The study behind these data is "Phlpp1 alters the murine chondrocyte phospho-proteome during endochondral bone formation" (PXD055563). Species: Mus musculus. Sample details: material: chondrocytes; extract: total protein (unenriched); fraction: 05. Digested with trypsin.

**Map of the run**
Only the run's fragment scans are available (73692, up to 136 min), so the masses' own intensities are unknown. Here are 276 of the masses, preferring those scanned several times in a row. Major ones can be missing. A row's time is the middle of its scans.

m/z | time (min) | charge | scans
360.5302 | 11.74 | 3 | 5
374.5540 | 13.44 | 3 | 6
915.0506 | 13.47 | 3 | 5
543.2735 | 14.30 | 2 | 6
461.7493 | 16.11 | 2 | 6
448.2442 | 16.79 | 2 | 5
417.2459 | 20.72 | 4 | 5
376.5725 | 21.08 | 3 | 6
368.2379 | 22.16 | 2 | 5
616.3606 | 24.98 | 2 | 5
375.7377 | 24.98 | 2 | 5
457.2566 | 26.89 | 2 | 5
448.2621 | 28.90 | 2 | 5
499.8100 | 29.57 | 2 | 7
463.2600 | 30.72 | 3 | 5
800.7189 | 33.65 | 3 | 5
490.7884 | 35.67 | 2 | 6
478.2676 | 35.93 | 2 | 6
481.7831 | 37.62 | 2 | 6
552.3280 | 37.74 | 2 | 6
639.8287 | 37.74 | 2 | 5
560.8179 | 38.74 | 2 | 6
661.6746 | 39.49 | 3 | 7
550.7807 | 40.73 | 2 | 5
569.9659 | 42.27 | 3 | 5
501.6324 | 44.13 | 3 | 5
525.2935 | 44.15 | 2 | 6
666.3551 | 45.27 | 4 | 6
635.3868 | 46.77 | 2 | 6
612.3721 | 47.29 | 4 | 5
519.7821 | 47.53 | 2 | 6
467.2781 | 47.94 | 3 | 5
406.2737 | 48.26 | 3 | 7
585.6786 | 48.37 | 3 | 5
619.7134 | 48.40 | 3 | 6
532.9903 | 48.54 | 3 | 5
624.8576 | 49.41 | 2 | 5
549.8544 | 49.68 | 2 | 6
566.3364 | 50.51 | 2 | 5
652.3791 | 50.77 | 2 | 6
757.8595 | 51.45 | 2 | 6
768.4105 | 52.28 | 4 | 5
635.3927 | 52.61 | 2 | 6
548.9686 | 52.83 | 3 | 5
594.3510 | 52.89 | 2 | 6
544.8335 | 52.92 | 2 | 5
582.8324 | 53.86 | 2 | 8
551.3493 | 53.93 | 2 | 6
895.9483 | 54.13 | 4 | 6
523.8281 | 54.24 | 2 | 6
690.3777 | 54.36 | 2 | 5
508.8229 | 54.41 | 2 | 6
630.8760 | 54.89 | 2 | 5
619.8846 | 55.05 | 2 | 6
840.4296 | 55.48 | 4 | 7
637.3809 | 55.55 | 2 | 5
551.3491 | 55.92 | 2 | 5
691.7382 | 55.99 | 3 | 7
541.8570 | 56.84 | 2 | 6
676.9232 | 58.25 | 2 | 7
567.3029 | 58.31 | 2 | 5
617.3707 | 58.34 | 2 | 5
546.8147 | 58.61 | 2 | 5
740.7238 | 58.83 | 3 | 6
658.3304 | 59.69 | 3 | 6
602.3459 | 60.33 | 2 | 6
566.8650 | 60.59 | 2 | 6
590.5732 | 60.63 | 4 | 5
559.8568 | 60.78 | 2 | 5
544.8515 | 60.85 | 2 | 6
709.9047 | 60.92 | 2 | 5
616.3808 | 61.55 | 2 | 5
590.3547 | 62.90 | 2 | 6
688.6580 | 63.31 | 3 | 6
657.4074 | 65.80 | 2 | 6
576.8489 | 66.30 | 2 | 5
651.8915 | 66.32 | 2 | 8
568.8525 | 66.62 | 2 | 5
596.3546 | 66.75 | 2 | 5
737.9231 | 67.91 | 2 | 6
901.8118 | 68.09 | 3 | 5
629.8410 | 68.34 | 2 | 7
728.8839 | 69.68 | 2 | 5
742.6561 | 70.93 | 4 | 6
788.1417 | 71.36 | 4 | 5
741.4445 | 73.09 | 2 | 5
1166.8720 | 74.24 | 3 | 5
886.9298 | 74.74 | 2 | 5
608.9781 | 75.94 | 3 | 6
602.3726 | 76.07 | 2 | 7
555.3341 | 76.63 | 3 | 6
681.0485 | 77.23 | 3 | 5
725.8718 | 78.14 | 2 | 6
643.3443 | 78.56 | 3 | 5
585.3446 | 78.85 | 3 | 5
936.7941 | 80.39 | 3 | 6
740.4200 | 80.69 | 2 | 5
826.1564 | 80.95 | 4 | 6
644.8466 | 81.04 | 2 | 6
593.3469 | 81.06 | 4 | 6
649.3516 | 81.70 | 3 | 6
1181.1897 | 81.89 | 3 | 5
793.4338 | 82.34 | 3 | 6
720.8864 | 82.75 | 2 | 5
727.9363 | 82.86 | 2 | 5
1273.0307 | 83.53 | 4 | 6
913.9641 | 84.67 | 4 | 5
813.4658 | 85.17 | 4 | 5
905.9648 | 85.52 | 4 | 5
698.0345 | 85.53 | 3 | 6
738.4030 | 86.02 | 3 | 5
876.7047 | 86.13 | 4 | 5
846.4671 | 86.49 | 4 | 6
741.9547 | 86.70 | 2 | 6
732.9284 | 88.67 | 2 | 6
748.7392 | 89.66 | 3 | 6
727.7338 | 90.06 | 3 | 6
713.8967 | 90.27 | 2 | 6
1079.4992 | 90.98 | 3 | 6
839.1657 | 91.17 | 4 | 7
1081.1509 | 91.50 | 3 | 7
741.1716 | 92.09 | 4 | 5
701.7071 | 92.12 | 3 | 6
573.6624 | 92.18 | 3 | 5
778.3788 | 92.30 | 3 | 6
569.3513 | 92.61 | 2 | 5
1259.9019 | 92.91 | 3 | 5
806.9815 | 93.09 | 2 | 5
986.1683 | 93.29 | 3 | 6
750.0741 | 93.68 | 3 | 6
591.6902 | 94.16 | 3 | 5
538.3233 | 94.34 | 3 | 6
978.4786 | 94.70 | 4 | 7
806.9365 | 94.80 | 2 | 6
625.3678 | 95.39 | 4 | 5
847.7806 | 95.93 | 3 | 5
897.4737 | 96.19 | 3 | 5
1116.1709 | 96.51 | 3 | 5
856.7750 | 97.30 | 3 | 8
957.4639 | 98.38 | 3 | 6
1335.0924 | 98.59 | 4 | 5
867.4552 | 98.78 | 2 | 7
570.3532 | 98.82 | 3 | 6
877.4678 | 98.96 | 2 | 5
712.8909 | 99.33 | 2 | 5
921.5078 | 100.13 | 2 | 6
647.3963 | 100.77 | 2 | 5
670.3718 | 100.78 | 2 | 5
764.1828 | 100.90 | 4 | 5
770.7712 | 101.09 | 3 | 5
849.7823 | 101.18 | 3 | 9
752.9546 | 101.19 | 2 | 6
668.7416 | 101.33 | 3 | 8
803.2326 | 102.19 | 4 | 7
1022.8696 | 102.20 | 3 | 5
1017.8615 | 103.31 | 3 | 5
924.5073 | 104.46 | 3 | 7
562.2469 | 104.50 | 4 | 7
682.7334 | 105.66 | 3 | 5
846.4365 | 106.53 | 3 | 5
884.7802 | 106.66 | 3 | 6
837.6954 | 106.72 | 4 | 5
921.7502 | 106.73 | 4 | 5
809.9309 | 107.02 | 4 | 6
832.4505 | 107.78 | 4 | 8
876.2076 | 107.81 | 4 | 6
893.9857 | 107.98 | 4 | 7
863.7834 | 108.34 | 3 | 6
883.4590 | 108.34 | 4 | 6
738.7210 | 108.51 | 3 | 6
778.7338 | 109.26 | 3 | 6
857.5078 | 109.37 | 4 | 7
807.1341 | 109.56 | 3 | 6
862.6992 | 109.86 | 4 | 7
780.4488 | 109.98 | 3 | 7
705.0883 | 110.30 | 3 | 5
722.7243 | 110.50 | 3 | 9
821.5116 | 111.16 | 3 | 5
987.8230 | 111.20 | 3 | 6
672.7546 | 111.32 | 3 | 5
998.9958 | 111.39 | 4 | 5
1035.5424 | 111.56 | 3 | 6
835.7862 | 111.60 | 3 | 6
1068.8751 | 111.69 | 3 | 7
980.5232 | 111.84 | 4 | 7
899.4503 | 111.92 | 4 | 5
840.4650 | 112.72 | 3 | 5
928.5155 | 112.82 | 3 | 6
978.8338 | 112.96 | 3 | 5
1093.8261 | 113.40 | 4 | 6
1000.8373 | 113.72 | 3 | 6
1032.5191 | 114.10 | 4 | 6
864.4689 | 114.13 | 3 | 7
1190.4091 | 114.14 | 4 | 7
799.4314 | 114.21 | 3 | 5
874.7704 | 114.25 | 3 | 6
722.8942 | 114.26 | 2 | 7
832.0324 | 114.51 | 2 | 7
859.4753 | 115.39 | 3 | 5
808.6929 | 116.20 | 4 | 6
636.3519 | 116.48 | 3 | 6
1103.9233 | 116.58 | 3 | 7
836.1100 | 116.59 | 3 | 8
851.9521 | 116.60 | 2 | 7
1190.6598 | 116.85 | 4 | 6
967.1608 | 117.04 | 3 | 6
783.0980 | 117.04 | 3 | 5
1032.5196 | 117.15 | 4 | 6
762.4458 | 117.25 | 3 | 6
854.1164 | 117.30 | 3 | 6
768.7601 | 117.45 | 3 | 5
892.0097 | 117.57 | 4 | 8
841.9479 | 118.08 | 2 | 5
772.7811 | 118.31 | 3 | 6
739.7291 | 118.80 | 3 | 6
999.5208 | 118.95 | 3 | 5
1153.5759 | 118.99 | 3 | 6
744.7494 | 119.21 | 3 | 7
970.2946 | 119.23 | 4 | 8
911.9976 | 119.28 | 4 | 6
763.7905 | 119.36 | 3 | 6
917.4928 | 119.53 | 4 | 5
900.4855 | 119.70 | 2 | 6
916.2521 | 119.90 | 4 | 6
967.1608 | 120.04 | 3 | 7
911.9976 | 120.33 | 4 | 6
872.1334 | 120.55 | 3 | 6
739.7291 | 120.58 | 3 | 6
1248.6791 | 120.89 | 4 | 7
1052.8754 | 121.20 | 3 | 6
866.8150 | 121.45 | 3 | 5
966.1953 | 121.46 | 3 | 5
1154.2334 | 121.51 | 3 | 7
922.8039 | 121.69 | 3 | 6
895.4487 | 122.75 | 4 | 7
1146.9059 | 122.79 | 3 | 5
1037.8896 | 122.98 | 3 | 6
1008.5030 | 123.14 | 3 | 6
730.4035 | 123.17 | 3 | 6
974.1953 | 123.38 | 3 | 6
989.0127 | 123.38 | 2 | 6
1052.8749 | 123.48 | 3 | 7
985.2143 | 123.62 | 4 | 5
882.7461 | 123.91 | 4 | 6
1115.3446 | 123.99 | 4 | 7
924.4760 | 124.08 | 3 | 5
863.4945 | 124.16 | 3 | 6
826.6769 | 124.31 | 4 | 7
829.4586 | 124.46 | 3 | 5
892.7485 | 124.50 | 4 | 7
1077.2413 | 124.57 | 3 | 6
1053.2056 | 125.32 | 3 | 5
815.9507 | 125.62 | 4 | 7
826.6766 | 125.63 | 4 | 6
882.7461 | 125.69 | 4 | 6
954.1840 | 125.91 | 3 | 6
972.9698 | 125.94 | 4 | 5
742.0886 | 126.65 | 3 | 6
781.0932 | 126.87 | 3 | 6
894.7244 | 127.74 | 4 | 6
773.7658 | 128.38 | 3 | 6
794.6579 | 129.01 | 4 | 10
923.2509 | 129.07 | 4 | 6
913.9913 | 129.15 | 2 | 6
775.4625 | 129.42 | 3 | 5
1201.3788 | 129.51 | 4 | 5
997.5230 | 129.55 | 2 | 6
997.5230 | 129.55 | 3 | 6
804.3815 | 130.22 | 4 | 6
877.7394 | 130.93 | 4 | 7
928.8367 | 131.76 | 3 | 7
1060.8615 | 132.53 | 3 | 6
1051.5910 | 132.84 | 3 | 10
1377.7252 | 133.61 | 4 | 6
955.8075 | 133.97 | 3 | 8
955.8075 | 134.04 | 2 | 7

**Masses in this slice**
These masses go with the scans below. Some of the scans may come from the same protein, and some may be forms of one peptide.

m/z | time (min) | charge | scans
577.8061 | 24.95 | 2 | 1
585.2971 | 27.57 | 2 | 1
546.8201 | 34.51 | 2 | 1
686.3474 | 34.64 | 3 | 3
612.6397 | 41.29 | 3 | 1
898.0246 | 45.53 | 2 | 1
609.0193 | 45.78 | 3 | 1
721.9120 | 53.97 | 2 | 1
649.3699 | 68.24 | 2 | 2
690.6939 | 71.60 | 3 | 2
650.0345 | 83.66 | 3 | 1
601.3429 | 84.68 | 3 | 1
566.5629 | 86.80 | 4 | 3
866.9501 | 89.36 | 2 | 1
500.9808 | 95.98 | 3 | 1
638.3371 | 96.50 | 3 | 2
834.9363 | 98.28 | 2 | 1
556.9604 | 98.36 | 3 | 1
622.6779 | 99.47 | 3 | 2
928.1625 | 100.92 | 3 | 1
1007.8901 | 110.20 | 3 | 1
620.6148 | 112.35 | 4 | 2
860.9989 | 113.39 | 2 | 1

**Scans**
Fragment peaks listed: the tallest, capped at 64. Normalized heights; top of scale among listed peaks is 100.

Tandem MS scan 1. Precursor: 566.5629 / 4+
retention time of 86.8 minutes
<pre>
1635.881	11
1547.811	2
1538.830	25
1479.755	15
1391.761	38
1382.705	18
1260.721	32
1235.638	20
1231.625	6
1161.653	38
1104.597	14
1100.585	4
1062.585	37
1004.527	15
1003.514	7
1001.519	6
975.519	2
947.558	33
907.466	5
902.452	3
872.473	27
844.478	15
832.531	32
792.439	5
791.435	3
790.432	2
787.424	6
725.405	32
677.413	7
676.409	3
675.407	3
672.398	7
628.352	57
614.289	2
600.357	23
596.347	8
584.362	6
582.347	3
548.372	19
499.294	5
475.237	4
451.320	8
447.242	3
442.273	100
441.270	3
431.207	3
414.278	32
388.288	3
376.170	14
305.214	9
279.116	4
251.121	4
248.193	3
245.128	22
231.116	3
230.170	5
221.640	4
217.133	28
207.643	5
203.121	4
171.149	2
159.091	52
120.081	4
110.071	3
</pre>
Fragment ions: 451.320 -> y1; 548.372 -> y2; 832.531 -> y5; 947.558 -> y6; 1062.585 -> y7; 1161.653 -> y8; 1260.721 -> y9; 1391.761 -> y10; 1538.830 -> y11; 1635.881 -> y12; 442.273 -> b1; 221.640 -> b1++; 628.352 -> b2; 725.405 -> b3; 872.473 -> b4; 1003.514 -> b5; 414.278 -> a1; 600.357 -> a2; 844.478 -> a4; 975.519 -> a5; 203.121 -> internal MV-CO; 217.133 -> internal PF-CO; 231.116 -> internal MV; 245.128 -> internal PF; 251.121 -> internal FM-CO; 279.116 -> internal FM; 376.170 -> internal PFM; 431.207 -> internal WPF; 475.237 -> internal PFMV; 110.071 -> imm(H); 120.081 -> imm(F); 159.091 -> imm(W); 305.214 -> tag ion
First choice: (+304.21)-HWPFMVVN(+0.98)DAGRPK(+304.21)
Estimated probability: 99%
Protein: Heat shock cognate 71 kDa protein (Hspa8, P63017)

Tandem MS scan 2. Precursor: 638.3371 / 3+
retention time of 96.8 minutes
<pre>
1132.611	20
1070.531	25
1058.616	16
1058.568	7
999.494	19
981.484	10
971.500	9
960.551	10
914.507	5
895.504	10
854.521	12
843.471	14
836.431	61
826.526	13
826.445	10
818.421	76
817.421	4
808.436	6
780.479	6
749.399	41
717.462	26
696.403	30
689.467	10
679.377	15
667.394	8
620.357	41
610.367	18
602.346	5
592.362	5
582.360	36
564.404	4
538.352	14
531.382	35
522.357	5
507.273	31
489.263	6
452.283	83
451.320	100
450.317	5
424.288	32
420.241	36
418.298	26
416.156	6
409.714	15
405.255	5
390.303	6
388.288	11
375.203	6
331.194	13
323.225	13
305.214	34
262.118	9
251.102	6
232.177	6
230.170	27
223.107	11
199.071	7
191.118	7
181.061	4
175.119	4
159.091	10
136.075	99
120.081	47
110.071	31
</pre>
Fragment ions: 451.320 -> y1; 582.360 -> y2; 696.403 -> y3; 843.471 -> y4; 914.507 -> y5; 420.241 -> b1; 507.273 -> b2; 620.357 -> b3; 749.399 -> b4; 836.431 -> b5; 999.494 -> b6; 1070.531 -> b7; 679.377 -> y3-NH3; 826.445 -> y4-NH3; 489.263 -> b2-H2O; 602.346 -> b3-H2O; 818.421 -> b5-H2O; 981.484 -> b6-H2O; 592.362 -> a3; 808.436 -> a5; 971.500 -> a6; 223.107 -> internal SY-CO; 251.102 -> internal SY; 262.118 -> internal FN; 120.081 -> imm(F); 136.075 -> imm(Y); 305.214 -> tag ion
First choice: (+304.21)-N(+0.98)SLESYAFNMK(+304.21)
Estimated probability: 99%
Protein: Heat shock cognate 71 kDa protein (Hspa8, P63017)

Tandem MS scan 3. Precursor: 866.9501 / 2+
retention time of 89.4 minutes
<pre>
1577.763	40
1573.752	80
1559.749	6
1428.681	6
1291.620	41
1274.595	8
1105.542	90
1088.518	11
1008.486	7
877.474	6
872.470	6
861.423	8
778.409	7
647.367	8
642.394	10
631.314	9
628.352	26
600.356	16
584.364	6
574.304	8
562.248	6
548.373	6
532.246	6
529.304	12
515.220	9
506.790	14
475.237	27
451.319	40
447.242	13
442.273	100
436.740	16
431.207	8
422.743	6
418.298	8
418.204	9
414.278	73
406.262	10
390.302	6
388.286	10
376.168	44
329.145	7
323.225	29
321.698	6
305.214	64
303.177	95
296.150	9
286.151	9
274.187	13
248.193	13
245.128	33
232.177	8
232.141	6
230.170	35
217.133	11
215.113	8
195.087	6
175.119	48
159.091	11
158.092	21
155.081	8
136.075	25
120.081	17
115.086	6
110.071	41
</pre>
Compared with scan 1, this peptide measures about 530.34 Da lighter. Shared peaks include that scan's b1, b2 and b4. Moved by the same mass: that scan's y7 to 532.246 (y5 here), y8 to 631.314 (y6 here), y10 to 861.423 (y8 here), y11 to 1008.486 (y9 here), y12 to 1105.542 (y10 here).
Fragment ions: 175.119 -> y1; 232.141 -> y2; 303.177 -> y3; 418.204 -> y4; 532.246 -> y5; 631.314 -> y6; 861.423 -> y8; 1008.486 -> y9; 1105.542 -> y10; 1291.620 -> y11; 442.273 -> b1; 628.352 -> b2; 872.470 -> b4; 158.092 -> y1-NH3; 215.113 -> y2-NH3; 286.151 -> y3-NH3; 515.220 -> y5-NH3; 1088.518 -> y10-NH3; 1274.595 -> y11-NH3; 414.278 -> a1; 600.356 -> a2; 217.133 -> internal PF-CO; 245.128 -> internal PF; 329.145 -> internal VND; 376.168 -> internal PFM; 431.207 -> internal WPF; 475.237 -> internal PFMV; 562.248 -> internal WPFM; 574.304 -> internal PFMVV; 110.071 -> imm(H); 120.081 -> imm(F); 159.091 -> imm(W); 305.214 -> tag ion
First choice: (+304.21)-HWPFMVVNDAGR
Estimated probability: 99%
Protein: Heat shock cognate 71 kDa protein (Hspa8, P63017)

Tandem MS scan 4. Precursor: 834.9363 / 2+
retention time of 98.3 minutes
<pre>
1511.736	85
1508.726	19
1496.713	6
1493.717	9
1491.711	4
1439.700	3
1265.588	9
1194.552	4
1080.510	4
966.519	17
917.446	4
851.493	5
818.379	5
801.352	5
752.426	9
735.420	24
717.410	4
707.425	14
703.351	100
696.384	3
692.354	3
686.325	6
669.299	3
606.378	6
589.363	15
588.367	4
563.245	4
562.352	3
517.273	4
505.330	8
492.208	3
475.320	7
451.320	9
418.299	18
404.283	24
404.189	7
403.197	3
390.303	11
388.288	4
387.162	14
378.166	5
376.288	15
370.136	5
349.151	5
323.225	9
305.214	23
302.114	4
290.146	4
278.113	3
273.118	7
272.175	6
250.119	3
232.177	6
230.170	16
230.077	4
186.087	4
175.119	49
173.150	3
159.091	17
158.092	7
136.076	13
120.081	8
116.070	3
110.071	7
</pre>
Fragment ions: 175.119 -> y1; 290.146 -> y2; 404.189 -> y3; 517.273 -> y4; 703.351 -> y5; 818.379 -> y6; 917.446 -> y7; 1080.510 -> y8; 1194.552 -> y9; 1265.588 -> y10; 404.283 -> b1; 475.320 -> b2; 589.363 -> b3; 752.426 -> b4; 851.493 -> b5; 966.519 -> b6; 158.092 -> y1-NH3; 273.118 -> y2-NH3; 387.162 -> y3-NH3; 686.325 -> y5-NH3; 801.352 -> y6-NH3; 376.288 -> a1; 186.087 -> internal AN; 230.077 -> internal ND; 250.119 -> internal NY-CO; 278.113 -> internal NY; 302.114 -> internal DW; 349.151 -> internal ANY; 378.166 -> internal YVD; 492.208 -> internal NYVD; 136.076 -> imm(Y); 159.091 -> imm(W); 305.214 -> tag ion
First choice: (+304.21)-VANYVDWINDR
Estimated probability: 99%
Protein: Hepatocyte growth factor activator serine protease (Hgfac, Q9R098)

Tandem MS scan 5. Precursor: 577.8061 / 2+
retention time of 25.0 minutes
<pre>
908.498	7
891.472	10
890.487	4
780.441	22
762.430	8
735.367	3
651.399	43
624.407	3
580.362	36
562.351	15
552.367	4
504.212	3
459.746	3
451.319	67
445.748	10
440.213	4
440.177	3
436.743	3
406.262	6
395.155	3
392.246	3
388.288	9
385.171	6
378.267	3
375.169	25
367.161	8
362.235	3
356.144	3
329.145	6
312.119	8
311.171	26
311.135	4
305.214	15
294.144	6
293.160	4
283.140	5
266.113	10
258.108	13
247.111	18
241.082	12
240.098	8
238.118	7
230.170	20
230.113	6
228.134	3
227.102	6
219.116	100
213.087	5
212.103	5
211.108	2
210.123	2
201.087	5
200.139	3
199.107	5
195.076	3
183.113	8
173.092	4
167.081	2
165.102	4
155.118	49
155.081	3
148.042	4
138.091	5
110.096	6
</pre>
Fragment ions: 451.319 -> y1; 580.362 -> y2; 651.399 -> y3; 780.441 -> y4; 908.498 -> y5; 247.111 -> b2; 375.169 -> b3; 504.212 -> b4; 562.351 -> y2-H2O; 762.430 -> y4-H2O; 890.487 -> y5-H2O; 891.472 -> y5-NH3; 445.748 -> y5-H2O++; 183.113 -> b2-CH4SO; 311.171 -> b3-CH4SO; 440.213 -> b4-CH4SO; 219.116 -> a2; 173.092 -> internal EA-CO; 200.139 -> internal VQ-CO; 201.087 -> internal EA; 228.134 -> internal VQ; 230.113 -> internal QE-CO; 240.098 -> internal QE-H2O; 258.108 -> internal QE; 311.135 -> internal QEA-H2O; 329.145 -> internal QEA; 305.214 -> tag ion
First choice: M(+15.99)VQEAEK(+304.21)
Estimated probability: 99%
Protein: Heat shock cognate 71 kDa protein (Hspa8, P63017)

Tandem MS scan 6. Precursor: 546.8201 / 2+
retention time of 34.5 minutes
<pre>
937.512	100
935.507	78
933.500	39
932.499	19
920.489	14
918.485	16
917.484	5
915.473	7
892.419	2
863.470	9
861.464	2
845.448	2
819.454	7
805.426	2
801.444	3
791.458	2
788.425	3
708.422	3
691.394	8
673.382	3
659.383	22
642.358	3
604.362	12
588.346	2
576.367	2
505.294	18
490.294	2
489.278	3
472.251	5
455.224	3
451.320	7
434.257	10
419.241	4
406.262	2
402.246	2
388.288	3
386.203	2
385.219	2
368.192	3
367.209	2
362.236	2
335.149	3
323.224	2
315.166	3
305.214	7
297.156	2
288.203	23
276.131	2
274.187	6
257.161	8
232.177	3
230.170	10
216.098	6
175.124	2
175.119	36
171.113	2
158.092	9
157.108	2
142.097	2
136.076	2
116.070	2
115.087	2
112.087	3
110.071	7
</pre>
Fragment ions: 175.119 -> y1; 274.187 -> y2; 402.246 -> y3; 489.278 -> y4; 588.346 -> y5; 659.383 -> y6; 434.257 -> b1; 505.294 -> b2; 604.362 -> b3; 691.394 -> b4; 819.454 -> b5; 157.108 -> y1-H2O; 158.092 -> y1-NH3; 257.161 -> y2-NH3; 385.219 -> y3-NH3; 472.251 -> y4-NH3; 642.358 -> y6-NH3; 673.382 -> b4-H2O; 801.444 -> b5-H2O; 406.262 -> a1; 576.367 -> a3; 791.458 -> a5; 297.156 -> internal VSQ-H2O; 315.166 -> internal VSQ; 386.203 -> internal AVSQ; 112.087 -> imm(R-NH3); 305.214 -> tag ion
First choice: (+304.21)-EAVSQVR
Estimated probability: 99%
Protein: Deubiquitinating protein VCPIP1 (Vcpip1, Q8CDG3)

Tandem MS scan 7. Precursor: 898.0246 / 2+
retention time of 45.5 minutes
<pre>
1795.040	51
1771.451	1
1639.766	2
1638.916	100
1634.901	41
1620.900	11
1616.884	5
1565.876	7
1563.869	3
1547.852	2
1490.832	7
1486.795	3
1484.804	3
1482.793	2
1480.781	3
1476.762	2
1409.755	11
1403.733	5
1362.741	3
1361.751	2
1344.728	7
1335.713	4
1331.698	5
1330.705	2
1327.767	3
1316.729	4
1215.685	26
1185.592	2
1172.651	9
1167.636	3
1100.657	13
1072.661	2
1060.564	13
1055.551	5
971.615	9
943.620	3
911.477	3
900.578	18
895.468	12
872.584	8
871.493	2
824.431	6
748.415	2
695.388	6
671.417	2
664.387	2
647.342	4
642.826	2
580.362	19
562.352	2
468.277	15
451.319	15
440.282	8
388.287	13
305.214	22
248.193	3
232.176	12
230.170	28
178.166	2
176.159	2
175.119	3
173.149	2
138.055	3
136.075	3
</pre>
Fragment ions: 451.319 -> y1; 580.362 -> y2; 695.388 -> y3; 824.431 -> y4; 895.468 -> y5; 1327.767 -> y6; 664.387 -> y6++; 468.277 -> b1; 900.578 -> b2; 971.615 -> b3; 1100.657 -> b4; 1215.685 -> b5; 1344.728 -> b6; 562.352 -> y2-H2O; 440.282 -> a1; 872.584 -> a2; 943.620 -> a3; 1072.661 -> a4; 1316.729 -> a6; 1795.040 -> precursor; 748.415 -> internal K(+304.21)AED; 136.075 -> imm(Y); 305.214 -> tag ion
First choice: (+304.21)-YK(+304.21)AEDEK(+304.21)
Estimated probability: 99%
Protein: Heat shock cognate 71 kDa protein (Hspa8, P63017)

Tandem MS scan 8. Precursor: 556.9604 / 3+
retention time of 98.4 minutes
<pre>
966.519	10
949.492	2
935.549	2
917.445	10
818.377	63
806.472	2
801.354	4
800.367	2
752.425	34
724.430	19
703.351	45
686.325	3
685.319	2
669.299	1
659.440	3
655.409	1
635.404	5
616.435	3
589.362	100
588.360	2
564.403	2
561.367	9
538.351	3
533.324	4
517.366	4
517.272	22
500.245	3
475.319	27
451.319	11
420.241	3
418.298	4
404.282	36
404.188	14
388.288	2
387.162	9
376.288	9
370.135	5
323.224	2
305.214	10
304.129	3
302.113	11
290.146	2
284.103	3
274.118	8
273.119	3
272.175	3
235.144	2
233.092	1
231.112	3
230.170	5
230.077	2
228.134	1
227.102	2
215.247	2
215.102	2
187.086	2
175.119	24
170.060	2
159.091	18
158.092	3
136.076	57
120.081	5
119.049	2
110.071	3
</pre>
Same neutral mass as scan 4, at another charge and at about the same time. The peaks in common include scan 4's b6, y1, y2, y3, y4, y5, y6 and y7.
Fragment ions: 175.119 -> y1; 290.146 -> y2; 404.188 -> y3; 517.272 -> y4; 703.351 -> y5; 818.377 -> y6; 917.445 -> y7; 404.282 -> b1; 475.319 -> b2; 589.362 -> b3; 752.425 -> b4; 966.519 -> b6; 158.092 -> y1-NH3; 273.119 -> y2-NH3; 387.162 -> y3-NH3; 500.245 -> y4-NH3; 686.325 -> y5-NH3; 800.367 -> y6-H2O; 801.354 -> y6-NH3; 949.492 -> b6-NH3; 376.288 -> a1; 561.367 -> a3; 724.430 -> a4; 215.102 -> internal VD; 228.134 -> internal IN; 230.077 -> internal ND; 274.118 -> internal DW-CO; 302.113 -> internal DW; 136.076 -> imm(Y); 159.091 -> imm(W); 305.214 -> tag ion
First choice: (+304.21)-VANYVDWINDR
Estimated probability: 99%
Protein: Hepatocyte growth factor activator serine protease (Hgfac, Q9R098)

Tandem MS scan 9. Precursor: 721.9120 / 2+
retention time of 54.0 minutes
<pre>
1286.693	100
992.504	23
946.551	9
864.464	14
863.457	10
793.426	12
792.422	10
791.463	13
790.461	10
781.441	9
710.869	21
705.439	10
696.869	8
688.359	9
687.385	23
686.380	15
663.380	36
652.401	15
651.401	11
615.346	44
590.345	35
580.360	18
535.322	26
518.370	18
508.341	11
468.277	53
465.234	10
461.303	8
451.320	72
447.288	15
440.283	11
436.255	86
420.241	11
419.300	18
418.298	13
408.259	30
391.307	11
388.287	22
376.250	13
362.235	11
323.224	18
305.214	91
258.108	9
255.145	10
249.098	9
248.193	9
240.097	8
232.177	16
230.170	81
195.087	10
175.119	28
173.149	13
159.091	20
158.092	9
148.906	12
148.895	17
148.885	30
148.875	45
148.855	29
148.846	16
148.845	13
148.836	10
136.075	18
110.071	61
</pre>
Against scan 5, this peptide measures about 288.21 Da heavier. Recurring here: scan 5's y1, y2 and y3. Shifted by that mass: that scan's b2 to 535.322, b3 to 663.380, b4 to 792.422.
Fragment ions: 451.320 -> y1; 580.360 -> y2; 651.401 -> y3; 436.255 -> b1; 535.322 -> b2; 663.380 -> b3; 792.422 -> b4; 863.457 -> b5; 992.504 -> b6; 408.259 -> a1; 305.214 -> tag ion
First choice: (+304.21)-MVQEAEK(+304.21)
Estimated probability: 98%
Protein: Heat shock cognate 71 kDa protein (Hspa8, P63017)

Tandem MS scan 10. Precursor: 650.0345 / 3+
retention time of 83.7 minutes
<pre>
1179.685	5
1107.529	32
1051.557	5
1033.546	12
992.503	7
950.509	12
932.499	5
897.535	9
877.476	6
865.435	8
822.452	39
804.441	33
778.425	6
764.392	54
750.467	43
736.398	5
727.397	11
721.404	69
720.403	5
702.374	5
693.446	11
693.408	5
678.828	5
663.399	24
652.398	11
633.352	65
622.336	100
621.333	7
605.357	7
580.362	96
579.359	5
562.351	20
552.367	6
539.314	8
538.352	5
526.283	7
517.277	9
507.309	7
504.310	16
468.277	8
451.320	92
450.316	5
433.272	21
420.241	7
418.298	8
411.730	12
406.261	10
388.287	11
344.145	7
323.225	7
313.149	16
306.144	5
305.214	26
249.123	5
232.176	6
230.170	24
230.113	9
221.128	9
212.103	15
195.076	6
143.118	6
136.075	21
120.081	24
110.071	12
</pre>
Fragment ions: 451.320 -> y1; 580.362 -> y2; 693.446 -> y3; 750.467 -> y4; 897.535 -> y5; 406.261 -> b1; 507.309 -> b2; 622.336 -> b3; 721.404 -> b4; 822.452 -> b5; 950.509 -> b6; 1051.557 -> b7; 562.351 -> y2-H2O; 804.441 -> b5-H2O; 932.499 -> b6-H2O; 1033.546 -> b7-H2O; 693.408 -> a4; 212.103 -> internal TQ-H2O; 221.128 -> internal TF-CO; 230.113 -> internal TQ; 249.123 -> internal TF; 306.144 -> internal TFG; 120.081 -> imm(F); 305.214 -> tag ion
First choice: (+304.21)-TTDVTQTFGIEK(+304.21)
Estimated probability: 99%
Protein: Hepatocyte growth factor activator serine protease (Hgfac, Q9R098)
Probably mixed in: (+304.21)-QAEMLDDLM(+15.99)EK(+304.21) (3+, m/z 649.67): 504.310 -> b2; 633.352 -> b3; 727.397 -> y3; 764.392 -> b4; 877.476 -> b5; 992.503 -> b6; 1107.529 -> b7

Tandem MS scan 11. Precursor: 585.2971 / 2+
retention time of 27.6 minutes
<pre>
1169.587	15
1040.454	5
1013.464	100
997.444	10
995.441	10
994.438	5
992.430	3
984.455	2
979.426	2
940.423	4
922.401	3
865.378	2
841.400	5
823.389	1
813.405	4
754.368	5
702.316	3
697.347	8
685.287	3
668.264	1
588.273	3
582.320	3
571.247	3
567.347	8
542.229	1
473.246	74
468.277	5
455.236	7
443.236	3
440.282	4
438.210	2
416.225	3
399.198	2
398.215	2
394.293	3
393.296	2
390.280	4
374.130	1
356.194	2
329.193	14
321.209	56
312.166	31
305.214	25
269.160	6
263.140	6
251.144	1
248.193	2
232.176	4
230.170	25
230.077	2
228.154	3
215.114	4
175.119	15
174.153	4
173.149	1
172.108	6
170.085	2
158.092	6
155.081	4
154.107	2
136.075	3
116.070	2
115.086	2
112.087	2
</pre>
Fragment ions: 175.119 -> y1; 329.193 -> y3; 416.225 -> y4; 473.246 -> y5; 588.273 -> y6; 702.316 -> y7; 468.277 -> b1; 582.320 -> b2; 697.347 -> b3; 754.368 -> b4; 841.400 -> b5; 158.092 -> y1-NH3; 215.114 -> y2-NH3; 312.166 -> y3-NH3; 398.215 -> y4-H2O; 399.198 -> y4-NH3; 455.236 -> y5-H2O; 571.247 -> y6-NH3; 685.287 -> y7-NH3; 823.389 -> b5-H2O; 440.282 -> a1; 813.405 -> a5; 1169.587 -> precursor; 374.130 -> internal NDGS; 112.087 -> imm(R-NH3); 136.075 -> imm(Y); 305.214 -> tag ion
First choice: (+304.21)-YNDGSPGR
Estimated probability: 99%
Protein: Choline transporter-like protein 1 (Slc44a1, Q6X893)

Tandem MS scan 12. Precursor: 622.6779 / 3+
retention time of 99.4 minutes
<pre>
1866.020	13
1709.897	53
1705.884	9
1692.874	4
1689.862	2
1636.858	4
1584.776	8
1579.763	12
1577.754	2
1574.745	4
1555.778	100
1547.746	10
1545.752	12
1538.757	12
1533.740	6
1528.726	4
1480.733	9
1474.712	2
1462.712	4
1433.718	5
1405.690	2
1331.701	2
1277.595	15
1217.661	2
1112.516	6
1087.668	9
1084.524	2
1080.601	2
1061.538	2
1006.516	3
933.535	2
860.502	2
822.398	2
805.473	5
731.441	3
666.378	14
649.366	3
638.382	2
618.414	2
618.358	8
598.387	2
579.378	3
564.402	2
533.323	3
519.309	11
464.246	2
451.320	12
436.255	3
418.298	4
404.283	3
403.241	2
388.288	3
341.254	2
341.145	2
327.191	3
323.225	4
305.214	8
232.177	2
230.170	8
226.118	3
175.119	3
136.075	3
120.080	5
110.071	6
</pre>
Fragment ions: 451.320 -> y1; 598.387 -> y2; 933.535 -> y5; 1080.601 -> y6; 1217.661 -> y7; 1331.701 -> y8; 436.255 -> b1; 649.366 -> b3; 1866.020 -> precursor; 110.071 -> imm(H); 120.080 -> imm(F); 305.214 -> tag ion
First choice: (+304.21)-MVNHFIAEFK(+304.21), carrying a sodium ion in place of a proton (+21.982 Da) at an undetermined site
Estimated probability: 40%
Protein: Heat shock cognate 71 kDa protein (Hspa8, P63017), if the peptide is right

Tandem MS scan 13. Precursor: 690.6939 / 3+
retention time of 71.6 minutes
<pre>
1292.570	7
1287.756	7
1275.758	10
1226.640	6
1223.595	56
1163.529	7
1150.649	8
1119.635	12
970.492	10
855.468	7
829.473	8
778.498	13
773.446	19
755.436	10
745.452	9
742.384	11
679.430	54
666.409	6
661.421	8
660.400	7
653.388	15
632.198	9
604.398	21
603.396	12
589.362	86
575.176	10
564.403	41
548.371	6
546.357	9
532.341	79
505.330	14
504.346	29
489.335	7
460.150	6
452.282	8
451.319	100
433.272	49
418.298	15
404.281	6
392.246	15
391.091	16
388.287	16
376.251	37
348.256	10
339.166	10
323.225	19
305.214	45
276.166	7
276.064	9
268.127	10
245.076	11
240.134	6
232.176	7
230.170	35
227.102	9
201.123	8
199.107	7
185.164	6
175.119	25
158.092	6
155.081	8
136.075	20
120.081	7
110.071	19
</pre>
Fragment ions: 451.319 -> y1; 564.403 -> y2; 679.430 -> y3; 778.498 -> y4; 376.251 -> b1; 433.272 -> b2; 532.341 -> b3; 589.362 -> b4; 773.446 -> b6; 1163.529 -> b9; 1292.570 -> b10; 661.421 -> y3-H2O; 755.436 -> b6-H2O; 348.256 -> a1; 504.346 -> a3; 745.452 -> a6; 155.081 -> internal GP; 245.076 -> internal DE; 276.064 -> internal C(+57.02)D; 391.091 -> internal C(+57.02)DD; 460.150 -> internal PSC(+57.02)D; 575.176 -> internal PSC(+57.02)DD; 305.214 -> tag ion
First choice: (+304.21)-AGVGPSC(+57.02)DDEVDLK(+304.21)
Estimated probability: 99%
Protein: Alpha-ketoglutarate-dependent dioxygenase FTO (Fto, Q8BGW1)

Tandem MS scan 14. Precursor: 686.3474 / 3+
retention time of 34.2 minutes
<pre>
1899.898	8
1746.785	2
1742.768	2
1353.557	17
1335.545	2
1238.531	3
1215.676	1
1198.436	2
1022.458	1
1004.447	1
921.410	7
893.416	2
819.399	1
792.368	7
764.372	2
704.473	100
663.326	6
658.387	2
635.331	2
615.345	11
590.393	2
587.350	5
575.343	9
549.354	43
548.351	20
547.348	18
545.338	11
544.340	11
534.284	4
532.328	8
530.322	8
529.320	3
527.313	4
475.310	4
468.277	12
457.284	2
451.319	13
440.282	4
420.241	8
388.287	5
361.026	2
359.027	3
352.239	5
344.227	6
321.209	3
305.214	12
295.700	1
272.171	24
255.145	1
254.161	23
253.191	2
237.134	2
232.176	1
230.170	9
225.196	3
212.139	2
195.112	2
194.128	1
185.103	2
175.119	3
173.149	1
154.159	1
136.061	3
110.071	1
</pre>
Fragment ions: 451.319 -> y1; 704.473 -> y3; 819.399 -> y11++; 420.241 -> b1; 534.284 -> b2; 663.326 -> b3; 792.368 -> b4; 921.410 -> b5; 1022.458 -> b6; 1238.531 -> b8; 1353.557 -> b9; 590.393 -> y2-NH3; 295.700 -> y2-NH3++; 344.227 -> y3-NH3++; 1004.447 -> b6-H2O; 1335.545 -> b9-H2O; 635.331 -> a3; 764.372 -> a4; 893.416 -> a5; 305.214 -> tag ion
First choice: (+304.21)-DNEEETTDDPRK(+304.21)
Estimated probability: 99%
Protein: Cell division cycle 5-like protein (Cdc5l, Q6A068)

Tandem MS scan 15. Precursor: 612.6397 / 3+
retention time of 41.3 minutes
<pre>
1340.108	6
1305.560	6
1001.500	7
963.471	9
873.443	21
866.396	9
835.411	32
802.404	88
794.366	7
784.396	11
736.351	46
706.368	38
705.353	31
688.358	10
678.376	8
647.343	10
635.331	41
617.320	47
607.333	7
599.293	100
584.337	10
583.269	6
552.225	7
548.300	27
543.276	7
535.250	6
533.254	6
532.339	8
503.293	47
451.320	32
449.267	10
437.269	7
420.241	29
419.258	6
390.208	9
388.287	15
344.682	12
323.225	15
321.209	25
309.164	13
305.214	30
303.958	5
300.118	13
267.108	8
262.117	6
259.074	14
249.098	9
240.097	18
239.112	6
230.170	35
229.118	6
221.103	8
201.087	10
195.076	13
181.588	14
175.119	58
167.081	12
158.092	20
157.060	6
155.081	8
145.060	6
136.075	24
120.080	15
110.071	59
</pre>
Fragment ions: 175.119 -> y1; 390.208 -> y3; 503.293 -> y4; 705.353 -> y6; 802.404 -> y7; 873.443 -> y8; 1001.500 -> y9; 420.241 -> b1; 548.300 -> b2; 635.331 -> b3; 706.368 -> b4; 835.411 -> b5; 963.471 -> b6; 158.092 -> y1-NH3; 784.396 -> y7-H2O; 617.320 -> b3-H2O; 688.358 -> b4-H2O; 607.333 -> a3; 678.376 -> a4; 201.087 -> internal AE; 229.118 -> internal DL; 300.118 -> internal PSD; 305.214 -> tag ion
First choice: (+304.21)-DQSAEQAPSDLSQR
Estimated probability: 99%
Protein: Deubiquitinating protein VCPIP1 (Vcpip1, Q8CDG3)

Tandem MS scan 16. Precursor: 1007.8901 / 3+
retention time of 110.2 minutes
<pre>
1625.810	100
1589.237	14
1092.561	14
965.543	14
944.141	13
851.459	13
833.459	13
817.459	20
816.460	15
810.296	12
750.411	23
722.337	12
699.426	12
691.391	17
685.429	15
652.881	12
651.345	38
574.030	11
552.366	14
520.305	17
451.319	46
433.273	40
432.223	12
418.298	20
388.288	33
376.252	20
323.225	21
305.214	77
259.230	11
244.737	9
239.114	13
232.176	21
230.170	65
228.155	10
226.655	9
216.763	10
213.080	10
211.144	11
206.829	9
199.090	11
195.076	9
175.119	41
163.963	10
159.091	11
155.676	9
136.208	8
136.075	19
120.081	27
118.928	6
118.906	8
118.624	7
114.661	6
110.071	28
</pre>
Fragment ions: 175.119 -> y1; 816.460 -> y7; 1092.561 -> y9; 1625.810 -> y14; 433.273 -> b1; 520.305 -> b2; 651.345 -> b3; 750.411 -> b4; 851.459 -> b5; 965.543 -> b12++; 833.459 -> b5-H2O; 120.081 -> imm(F); 305.214 -> tag ion
First choice: (+304.21)-QSMVTLK(+304.21)PSTTFFELQESIAR
Estimated probability: 90%
Protein: Deubiquitinating protein VCPIP1 (Vcpip1, Q8CDG3)

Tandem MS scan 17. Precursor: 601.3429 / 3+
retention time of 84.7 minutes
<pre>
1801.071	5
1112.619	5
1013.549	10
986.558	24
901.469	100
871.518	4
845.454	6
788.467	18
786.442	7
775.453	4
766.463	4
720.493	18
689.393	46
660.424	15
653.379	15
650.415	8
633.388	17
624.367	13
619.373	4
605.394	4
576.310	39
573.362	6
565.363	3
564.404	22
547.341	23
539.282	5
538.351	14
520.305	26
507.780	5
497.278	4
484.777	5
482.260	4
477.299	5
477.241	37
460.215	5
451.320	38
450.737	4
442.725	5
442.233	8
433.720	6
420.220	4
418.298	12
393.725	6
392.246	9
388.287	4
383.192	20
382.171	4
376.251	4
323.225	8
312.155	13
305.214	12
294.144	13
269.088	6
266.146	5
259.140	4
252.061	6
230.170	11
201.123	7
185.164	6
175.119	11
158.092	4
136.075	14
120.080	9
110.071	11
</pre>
Fragment ions: 175.119 -> y1; 420.220 -> y4; 477.241 -> y5; 576.310 -> y6; 689.393 -> y7; 788.467 -> y8; 392.246 -> b1; 520.305 -> b2; 633.388 -> b3; 786.442 -> b4; 393.725 -> b4++; 901.469 -> b5; 507.780 -> b6++; 158.092 -> y1-NH3; 259.140 -> y2-NH3; 460.215 -> y5-NH3; 442.233 -> b5-H2O++; 442.725 -> b5-NH3++; 605.394 -> a3; 269.088 -> internal H(+15.99)D; 382.171 -> internal IH(+15.99)D; 110.071 -> imm(H); 305.214 -> tag ion
First choice: (+304.21)-SQIH(+15.99)DIVLVGGSTR
Estimated probability: 90%
Protein: Heat shock cognate 71 kDa protein (Hspa8, P63017)

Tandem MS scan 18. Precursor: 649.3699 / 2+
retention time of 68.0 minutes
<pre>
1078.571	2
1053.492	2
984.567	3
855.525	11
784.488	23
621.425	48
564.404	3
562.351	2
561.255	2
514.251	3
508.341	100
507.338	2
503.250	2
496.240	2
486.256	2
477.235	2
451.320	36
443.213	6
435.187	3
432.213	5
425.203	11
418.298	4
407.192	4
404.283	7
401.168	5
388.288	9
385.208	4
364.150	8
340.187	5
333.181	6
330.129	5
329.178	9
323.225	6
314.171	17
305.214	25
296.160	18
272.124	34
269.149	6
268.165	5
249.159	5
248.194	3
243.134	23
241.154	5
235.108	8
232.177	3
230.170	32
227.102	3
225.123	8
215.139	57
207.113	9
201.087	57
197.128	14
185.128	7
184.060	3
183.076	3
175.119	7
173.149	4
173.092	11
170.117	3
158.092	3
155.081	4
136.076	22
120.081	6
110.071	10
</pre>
Fragment ions: 451.320 -> y1; 508.341 -> y2; 621.425 -> y3; 784.488 -> y4; 855.525 -> y5; 984.567 -> y6; 243.134 -> b2; 314.171 -> b3; 443.213 -> b4; 514.251 -> b5; 225.123 -> b2-H2O; 296.160 -> b3-H2O; 425.203 -> b4-H2O; 496.240 -> b5-H2O; 215.139 -> a2; 486.256 -> a5; 173.092 -> internal AE-CO; 183.076 -> internal AE-H2O; 185.128 -> internal IA; 201.087 -> internal AE; 207.113 -> internal AY-CO; 235.108 -> internal AY; 272.124 -> internal AEA; 364.150 -> internal EAY; 385.208 -> internal IAEA; 435.187 -> internal AEAY; 477.235 -> internal EAYL; 136.076 -> imm(Y); 305.214 -> tag ion
First choice: EIAEAYLGK(+304.21)
Estimated probability: 99%
Protein: Heat shock cognate 71 kDa protein (Hspa8, P63017)

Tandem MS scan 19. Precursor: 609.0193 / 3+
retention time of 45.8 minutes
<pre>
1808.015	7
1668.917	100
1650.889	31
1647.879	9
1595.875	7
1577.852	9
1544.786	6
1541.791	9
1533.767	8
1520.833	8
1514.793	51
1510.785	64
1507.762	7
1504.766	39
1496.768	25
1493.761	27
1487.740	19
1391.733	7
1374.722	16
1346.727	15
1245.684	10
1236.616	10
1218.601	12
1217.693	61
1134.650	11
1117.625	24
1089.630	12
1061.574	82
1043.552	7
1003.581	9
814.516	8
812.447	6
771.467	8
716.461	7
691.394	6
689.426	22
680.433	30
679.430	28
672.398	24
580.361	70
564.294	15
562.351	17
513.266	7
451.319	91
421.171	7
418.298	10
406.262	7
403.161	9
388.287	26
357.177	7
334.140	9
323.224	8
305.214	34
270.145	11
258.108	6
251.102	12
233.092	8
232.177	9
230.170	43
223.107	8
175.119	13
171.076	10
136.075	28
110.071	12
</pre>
Fragment ions: 451.319 -> y1; 580.361 -> y2; 418.298 -> b1; 689.426 -> b3; 1003.581 -> b6; 1117.625 -> b7; 1245.684 -> b8; 1374.722 -> b9; 562.351 -> y2-H2O; 691.394 -> y3-NH3; 672.398 -> b3-NH3; 771.467 -> b4-NH3; 1089.630 -> a7; 1217.693 -> a8; 1346.727 -> a9; 305.214 -> tag ion
First choice: (+304.21)-IRDVTNNQEK(+304.21)
Estimated probability: 99%
Protein: Exosome complex exonuclease RRP44 (Dis3, Q9CSH3)

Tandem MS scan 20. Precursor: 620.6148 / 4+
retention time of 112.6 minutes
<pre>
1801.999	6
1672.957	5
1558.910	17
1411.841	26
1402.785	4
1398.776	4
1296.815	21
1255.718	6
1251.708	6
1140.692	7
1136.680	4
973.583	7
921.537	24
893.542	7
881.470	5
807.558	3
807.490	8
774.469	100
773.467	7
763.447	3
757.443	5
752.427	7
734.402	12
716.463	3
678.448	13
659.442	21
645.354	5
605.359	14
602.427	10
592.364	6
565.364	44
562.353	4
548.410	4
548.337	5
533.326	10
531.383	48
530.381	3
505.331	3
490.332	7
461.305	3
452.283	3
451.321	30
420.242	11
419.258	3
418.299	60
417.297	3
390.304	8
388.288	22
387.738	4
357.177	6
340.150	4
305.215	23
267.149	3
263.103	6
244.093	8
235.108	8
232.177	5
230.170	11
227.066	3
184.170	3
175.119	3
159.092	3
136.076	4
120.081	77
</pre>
Fragment ions: 451.321 -> y1; 565.364 -> y2; 678.448 -> y3; 807.490 -> y4; 1296.815 -> y6; 1411.841 -> y7; 1558.910 -> y8; 418.299 -> b1; 531.383 -> b2; 659.442 -> b3; 774.469 -> b4; 921.537 -> b5; 1672.957 -> b9; 1801.999 -> b10; 548.337 -> y2-NH3; 757.443 -> b4-NH3; 390.304 -> a1; 893.542 -> a5; 235.108 -> internal DF-CO; 244.093 -> internal QD; 263.103 -> internal DF; 357.177 -> internal LQD; 490.332 -> internal GK(+304.21); 562.353 -> internal K(+304.21)E; 605.359 -> internal N(+0.98)GK(+304.21); 734.402 -> internal N(+0.98)GK(+304.21)E; 752.427 -> internal FN(+0.98)GK(+304.21); 120.081 -> imm(F); 305.215 -> tag ion
First choice: (+304.21)-LLQDFFN(+0.98)GK(+304.21)ELNK(+304.21)
Estimated probability: 99%
Protein: Heat shock cognate 71 kDa protein (Hspa8, P63017) (or a close relative)

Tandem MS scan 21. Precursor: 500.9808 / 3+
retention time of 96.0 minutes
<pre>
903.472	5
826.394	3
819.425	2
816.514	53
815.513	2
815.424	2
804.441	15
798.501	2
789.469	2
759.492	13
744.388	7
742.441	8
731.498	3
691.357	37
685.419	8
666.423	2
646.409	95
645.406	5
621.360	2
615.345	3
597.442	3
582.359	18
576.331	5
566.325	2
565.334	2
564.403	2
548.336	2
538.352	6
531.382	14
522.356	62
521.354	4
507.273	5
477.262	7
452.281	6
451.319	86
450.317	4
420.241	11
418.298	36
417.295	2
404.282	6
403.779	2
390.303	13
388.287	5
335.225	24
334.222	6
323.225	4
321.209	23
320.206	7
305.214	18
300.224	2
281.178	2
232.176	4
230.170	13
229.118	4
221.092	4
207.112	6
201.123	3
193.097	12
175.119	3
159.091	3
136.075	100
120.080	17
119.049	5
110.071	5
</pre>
Fragment ions: 451.319 -> y1; 522.356 -> y2; 685.419 -> y3; 742.441 -> y4; 418.298 -> b1; 531.382 -> b2; 646.409 -> b3; 759.492 -> b4; 816.514 -> b5; 477.262 -> y6-NH3++; 798.501 -> b5-H2O; 390.303 -> a1; 731.498 -> a4; 193.097 -> internal GY-CO; 201.123 -> internal ID-CO; 221.092 -> internal GY; 229.118 -> internal ID; 136.075 -> imm(Y); 305.214 -> tag ion
First choice: (+304.21)-IIDLGYAK(+304.21)
Estimated probability: 99%
Protein: Inhibitor of nuclear factor kappa-B kinase subunit beta (Ikbkb, O88351) (or a close relative)

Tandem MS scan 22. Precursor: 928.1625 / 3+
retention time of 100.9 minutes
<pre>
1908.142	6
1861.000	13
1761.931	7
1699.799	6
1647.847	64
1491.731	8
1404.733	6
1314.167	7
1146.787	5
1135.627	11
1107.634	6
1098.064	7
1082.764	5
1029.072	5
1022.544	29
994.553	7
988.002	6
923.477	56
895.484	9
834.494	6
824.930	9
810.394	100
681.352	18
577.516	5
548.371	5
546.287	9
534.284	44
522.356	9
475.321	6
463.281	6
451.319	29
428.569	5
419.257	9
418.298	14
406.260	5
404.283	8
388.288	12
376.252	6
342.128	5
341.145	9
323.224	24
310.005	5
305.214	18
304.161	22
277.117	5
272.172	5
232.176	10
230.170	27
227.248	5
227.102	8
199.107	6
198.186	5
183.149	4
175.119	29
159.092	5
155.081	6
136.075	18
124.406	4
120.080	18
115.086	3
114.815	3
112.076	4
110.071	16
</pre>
Fragment ions: 175.119 -> y1; 304.161 -> y2; 546.287 -> y4; 1107.634 -> y6; 1647.847 -> y11; 419.257 -> b1; 534.284 -> b2; 681.352 -> b3; 810.394 -> b4; 923.477 -> b5; 1022.544 -> b6; 1135.627 -> b7; 1404.733 -> y9-NH3; 895.484 -> a5; 994.553 -> a6; 199.107 -> internal PE-CO; 227.102 -> internal PE; 277.117 -> internal FE; 341.145 -> internal PEN; 120.080 -> imm(F); 305.214 -> tag ion
First choice: (+304.21)-NDFEIVLPENAEK(+304.21)ELEER
Estimated probability: 99%
Protein: Cell division cycle 5-like protein (Cdc5l, Q6A068)

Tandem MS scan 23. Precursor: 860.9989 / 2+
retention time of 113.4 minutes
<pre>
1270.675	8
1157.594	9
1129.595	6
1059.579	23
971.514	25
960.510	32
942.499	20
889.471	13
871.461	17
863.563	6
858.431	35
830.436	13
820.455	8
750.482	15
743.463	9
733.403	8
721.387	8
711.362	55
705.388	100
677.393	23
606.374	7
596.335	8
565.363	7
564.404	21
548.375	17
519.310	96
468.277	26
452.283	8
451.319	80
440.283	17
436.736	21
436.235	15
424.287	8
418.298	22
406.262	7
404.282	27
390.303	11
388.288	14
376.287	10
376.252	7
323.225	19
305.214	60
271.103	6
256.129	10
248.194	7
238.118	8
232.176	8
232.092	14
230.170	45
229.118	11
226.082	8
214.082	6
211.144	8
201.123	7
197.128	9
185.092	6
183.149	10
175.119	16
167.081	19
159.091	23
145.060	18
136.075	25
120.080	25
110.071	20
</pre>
Fragment ions: 451.319 -> y1; 564.404 -> y2; 750.482 -> y3; 863.563 -> y4; 468.277 -> b1; 596.335 -> b2; 711.362 -> b3; 858.431 -> b4; 971.514 -> b5; 1157.594 -> b6; 1270.675 -> b7; 440.283 -> a1; 830.436 -> a4; 1129.595 -> a6; 120.080 -> imm(F); 136.075 -> imm(Y); 159.091 -> imm(W); 305.214 -> tag ion
First choice: (+304.21)-YQDFLWLK(+304.21)
Estimated probability: 99%
Protein: Sorting nexin-7 (Snx7, Q9CY18)

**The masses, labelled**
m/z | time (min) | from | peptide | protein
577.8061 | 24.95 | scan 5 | M(+15.99)VQEAEK(+304.21) | Hspa8
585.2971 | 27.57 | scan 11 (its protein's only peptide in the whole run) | (+304.21)-YNDGSPGR | Slc44a1 (rests on one peptide)
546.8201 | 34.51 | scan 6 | (+304.21)-EAVSQVR | Vcpip1
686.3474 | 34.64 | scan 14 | (+304.21)-DNEEETTDDPRK(+304.21) | Cdc5l
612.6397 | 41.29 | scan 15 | (+304.21)-DQSAEQAPSDLSQR | Vcpip1
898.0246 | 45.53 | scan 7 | (+304.21)-YK(+304.21)AEDEK(+304.21) | Hspa8
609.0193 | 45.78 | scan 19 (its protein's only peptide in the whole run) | (+304.21)-IRDVTNNQEK(+304.21) | Dis3 (rests on one peptide)
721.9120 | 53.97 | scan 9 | (+304.21)-MVQEAEK(+304.21) | Hspa8
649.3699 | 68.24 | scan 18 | EIAEAYLGK(+304.21) | Hspa8
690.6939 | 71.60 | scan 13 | (+304.21)-AGVGPSC(+57.02)DDEVDLK(+304.21) | Fto
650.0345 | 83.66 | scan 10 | (+304.21)-TTDVTQTFGIEK(+304.21) | Hgfac
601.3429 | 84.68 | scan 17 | (+304.21)-SQIH(+15.99)DIVLVGGSTR | Hspa8
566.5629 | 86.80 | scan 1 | (+304.21)-HWPFMVVN(+0.98)DAGRPK(+304.21) | Hspa8
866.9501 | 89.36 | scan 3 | (+304.21)-HWPFMVVNDAGR | Hspa8
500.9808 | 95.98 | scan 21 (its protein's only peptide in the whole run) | (+304.21)-IIDLGYAK(+304.21) | Ikbkb (or a close relative) (rests on one peptide)
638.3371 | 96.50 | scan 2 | (+304.21)-N(+0.98)SLESYAFNMK(+304.21) | Hspa8
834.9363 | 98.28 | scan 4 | (+304.21)-VANYVDWINDR | Hgfac
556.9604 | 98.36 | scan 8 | (+304.21)-VANYVDWINDR | Hgfac
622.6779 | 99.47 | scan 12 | (+304.21)-MVNHFIAEFK(+304.21) and a sodium ion in place of a proton (+21.982 Da), position not fixed by the fragments (only a guess) | Hspa8, if the peptide is right
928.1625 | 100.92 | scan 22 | (+304.21)-NDFEIVLPENAEK(+304.21)ELEER | Cdc5l
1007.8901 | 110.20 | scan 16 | (+304.21)-QSMVTLK(+304.21)PSTTFFELQESIAR | Vcpip1
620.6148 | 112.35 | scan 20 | (+304.21)-LLQDFFN(+0.98)GK(+304.21)ELNK(+304.21) | Hspa8 (or a close relative)
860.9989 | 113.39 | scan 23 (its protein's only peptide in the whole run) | (+304.21)-YQDFLWLK(+304.21) | Snx7 (rests on one peptide)

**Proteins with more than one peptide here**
- Scans 1, 2, 3, 5, 7, 9, 17, 18 and 20: 8 peptides of Heat shock cognate 71 kDa protein (Hspa8, P63017). These scans cover residues 89-102, 129-137, 329-342, 349-361, 518-531 and 540-550 of its 646 residues. 1 of the peptides could also come from a close relative. Scan 12 may belong here too.
- Scans 4, 8 and 10: 2 peptides of Hepatocyte growth factor activator serine protease (Hgfac, Q9R098). These scans cover residues 468-479 and 632-642 of its 653 residues.
- Scans 6, 15 and 16: 3 peptides of Deubiquitinating protein VCPIP1 (Vcpip1, Q8CDG3). These scans cover residues 785-805, 980-986 and 1125-1138 of its 1220 residues.
- Scans 14 and 22: 2 peptides of Cell division cycle 5-like protein (Cdc5l, Q6A068). These scans cover residues 111-122 and 488-505 of its 802 residues.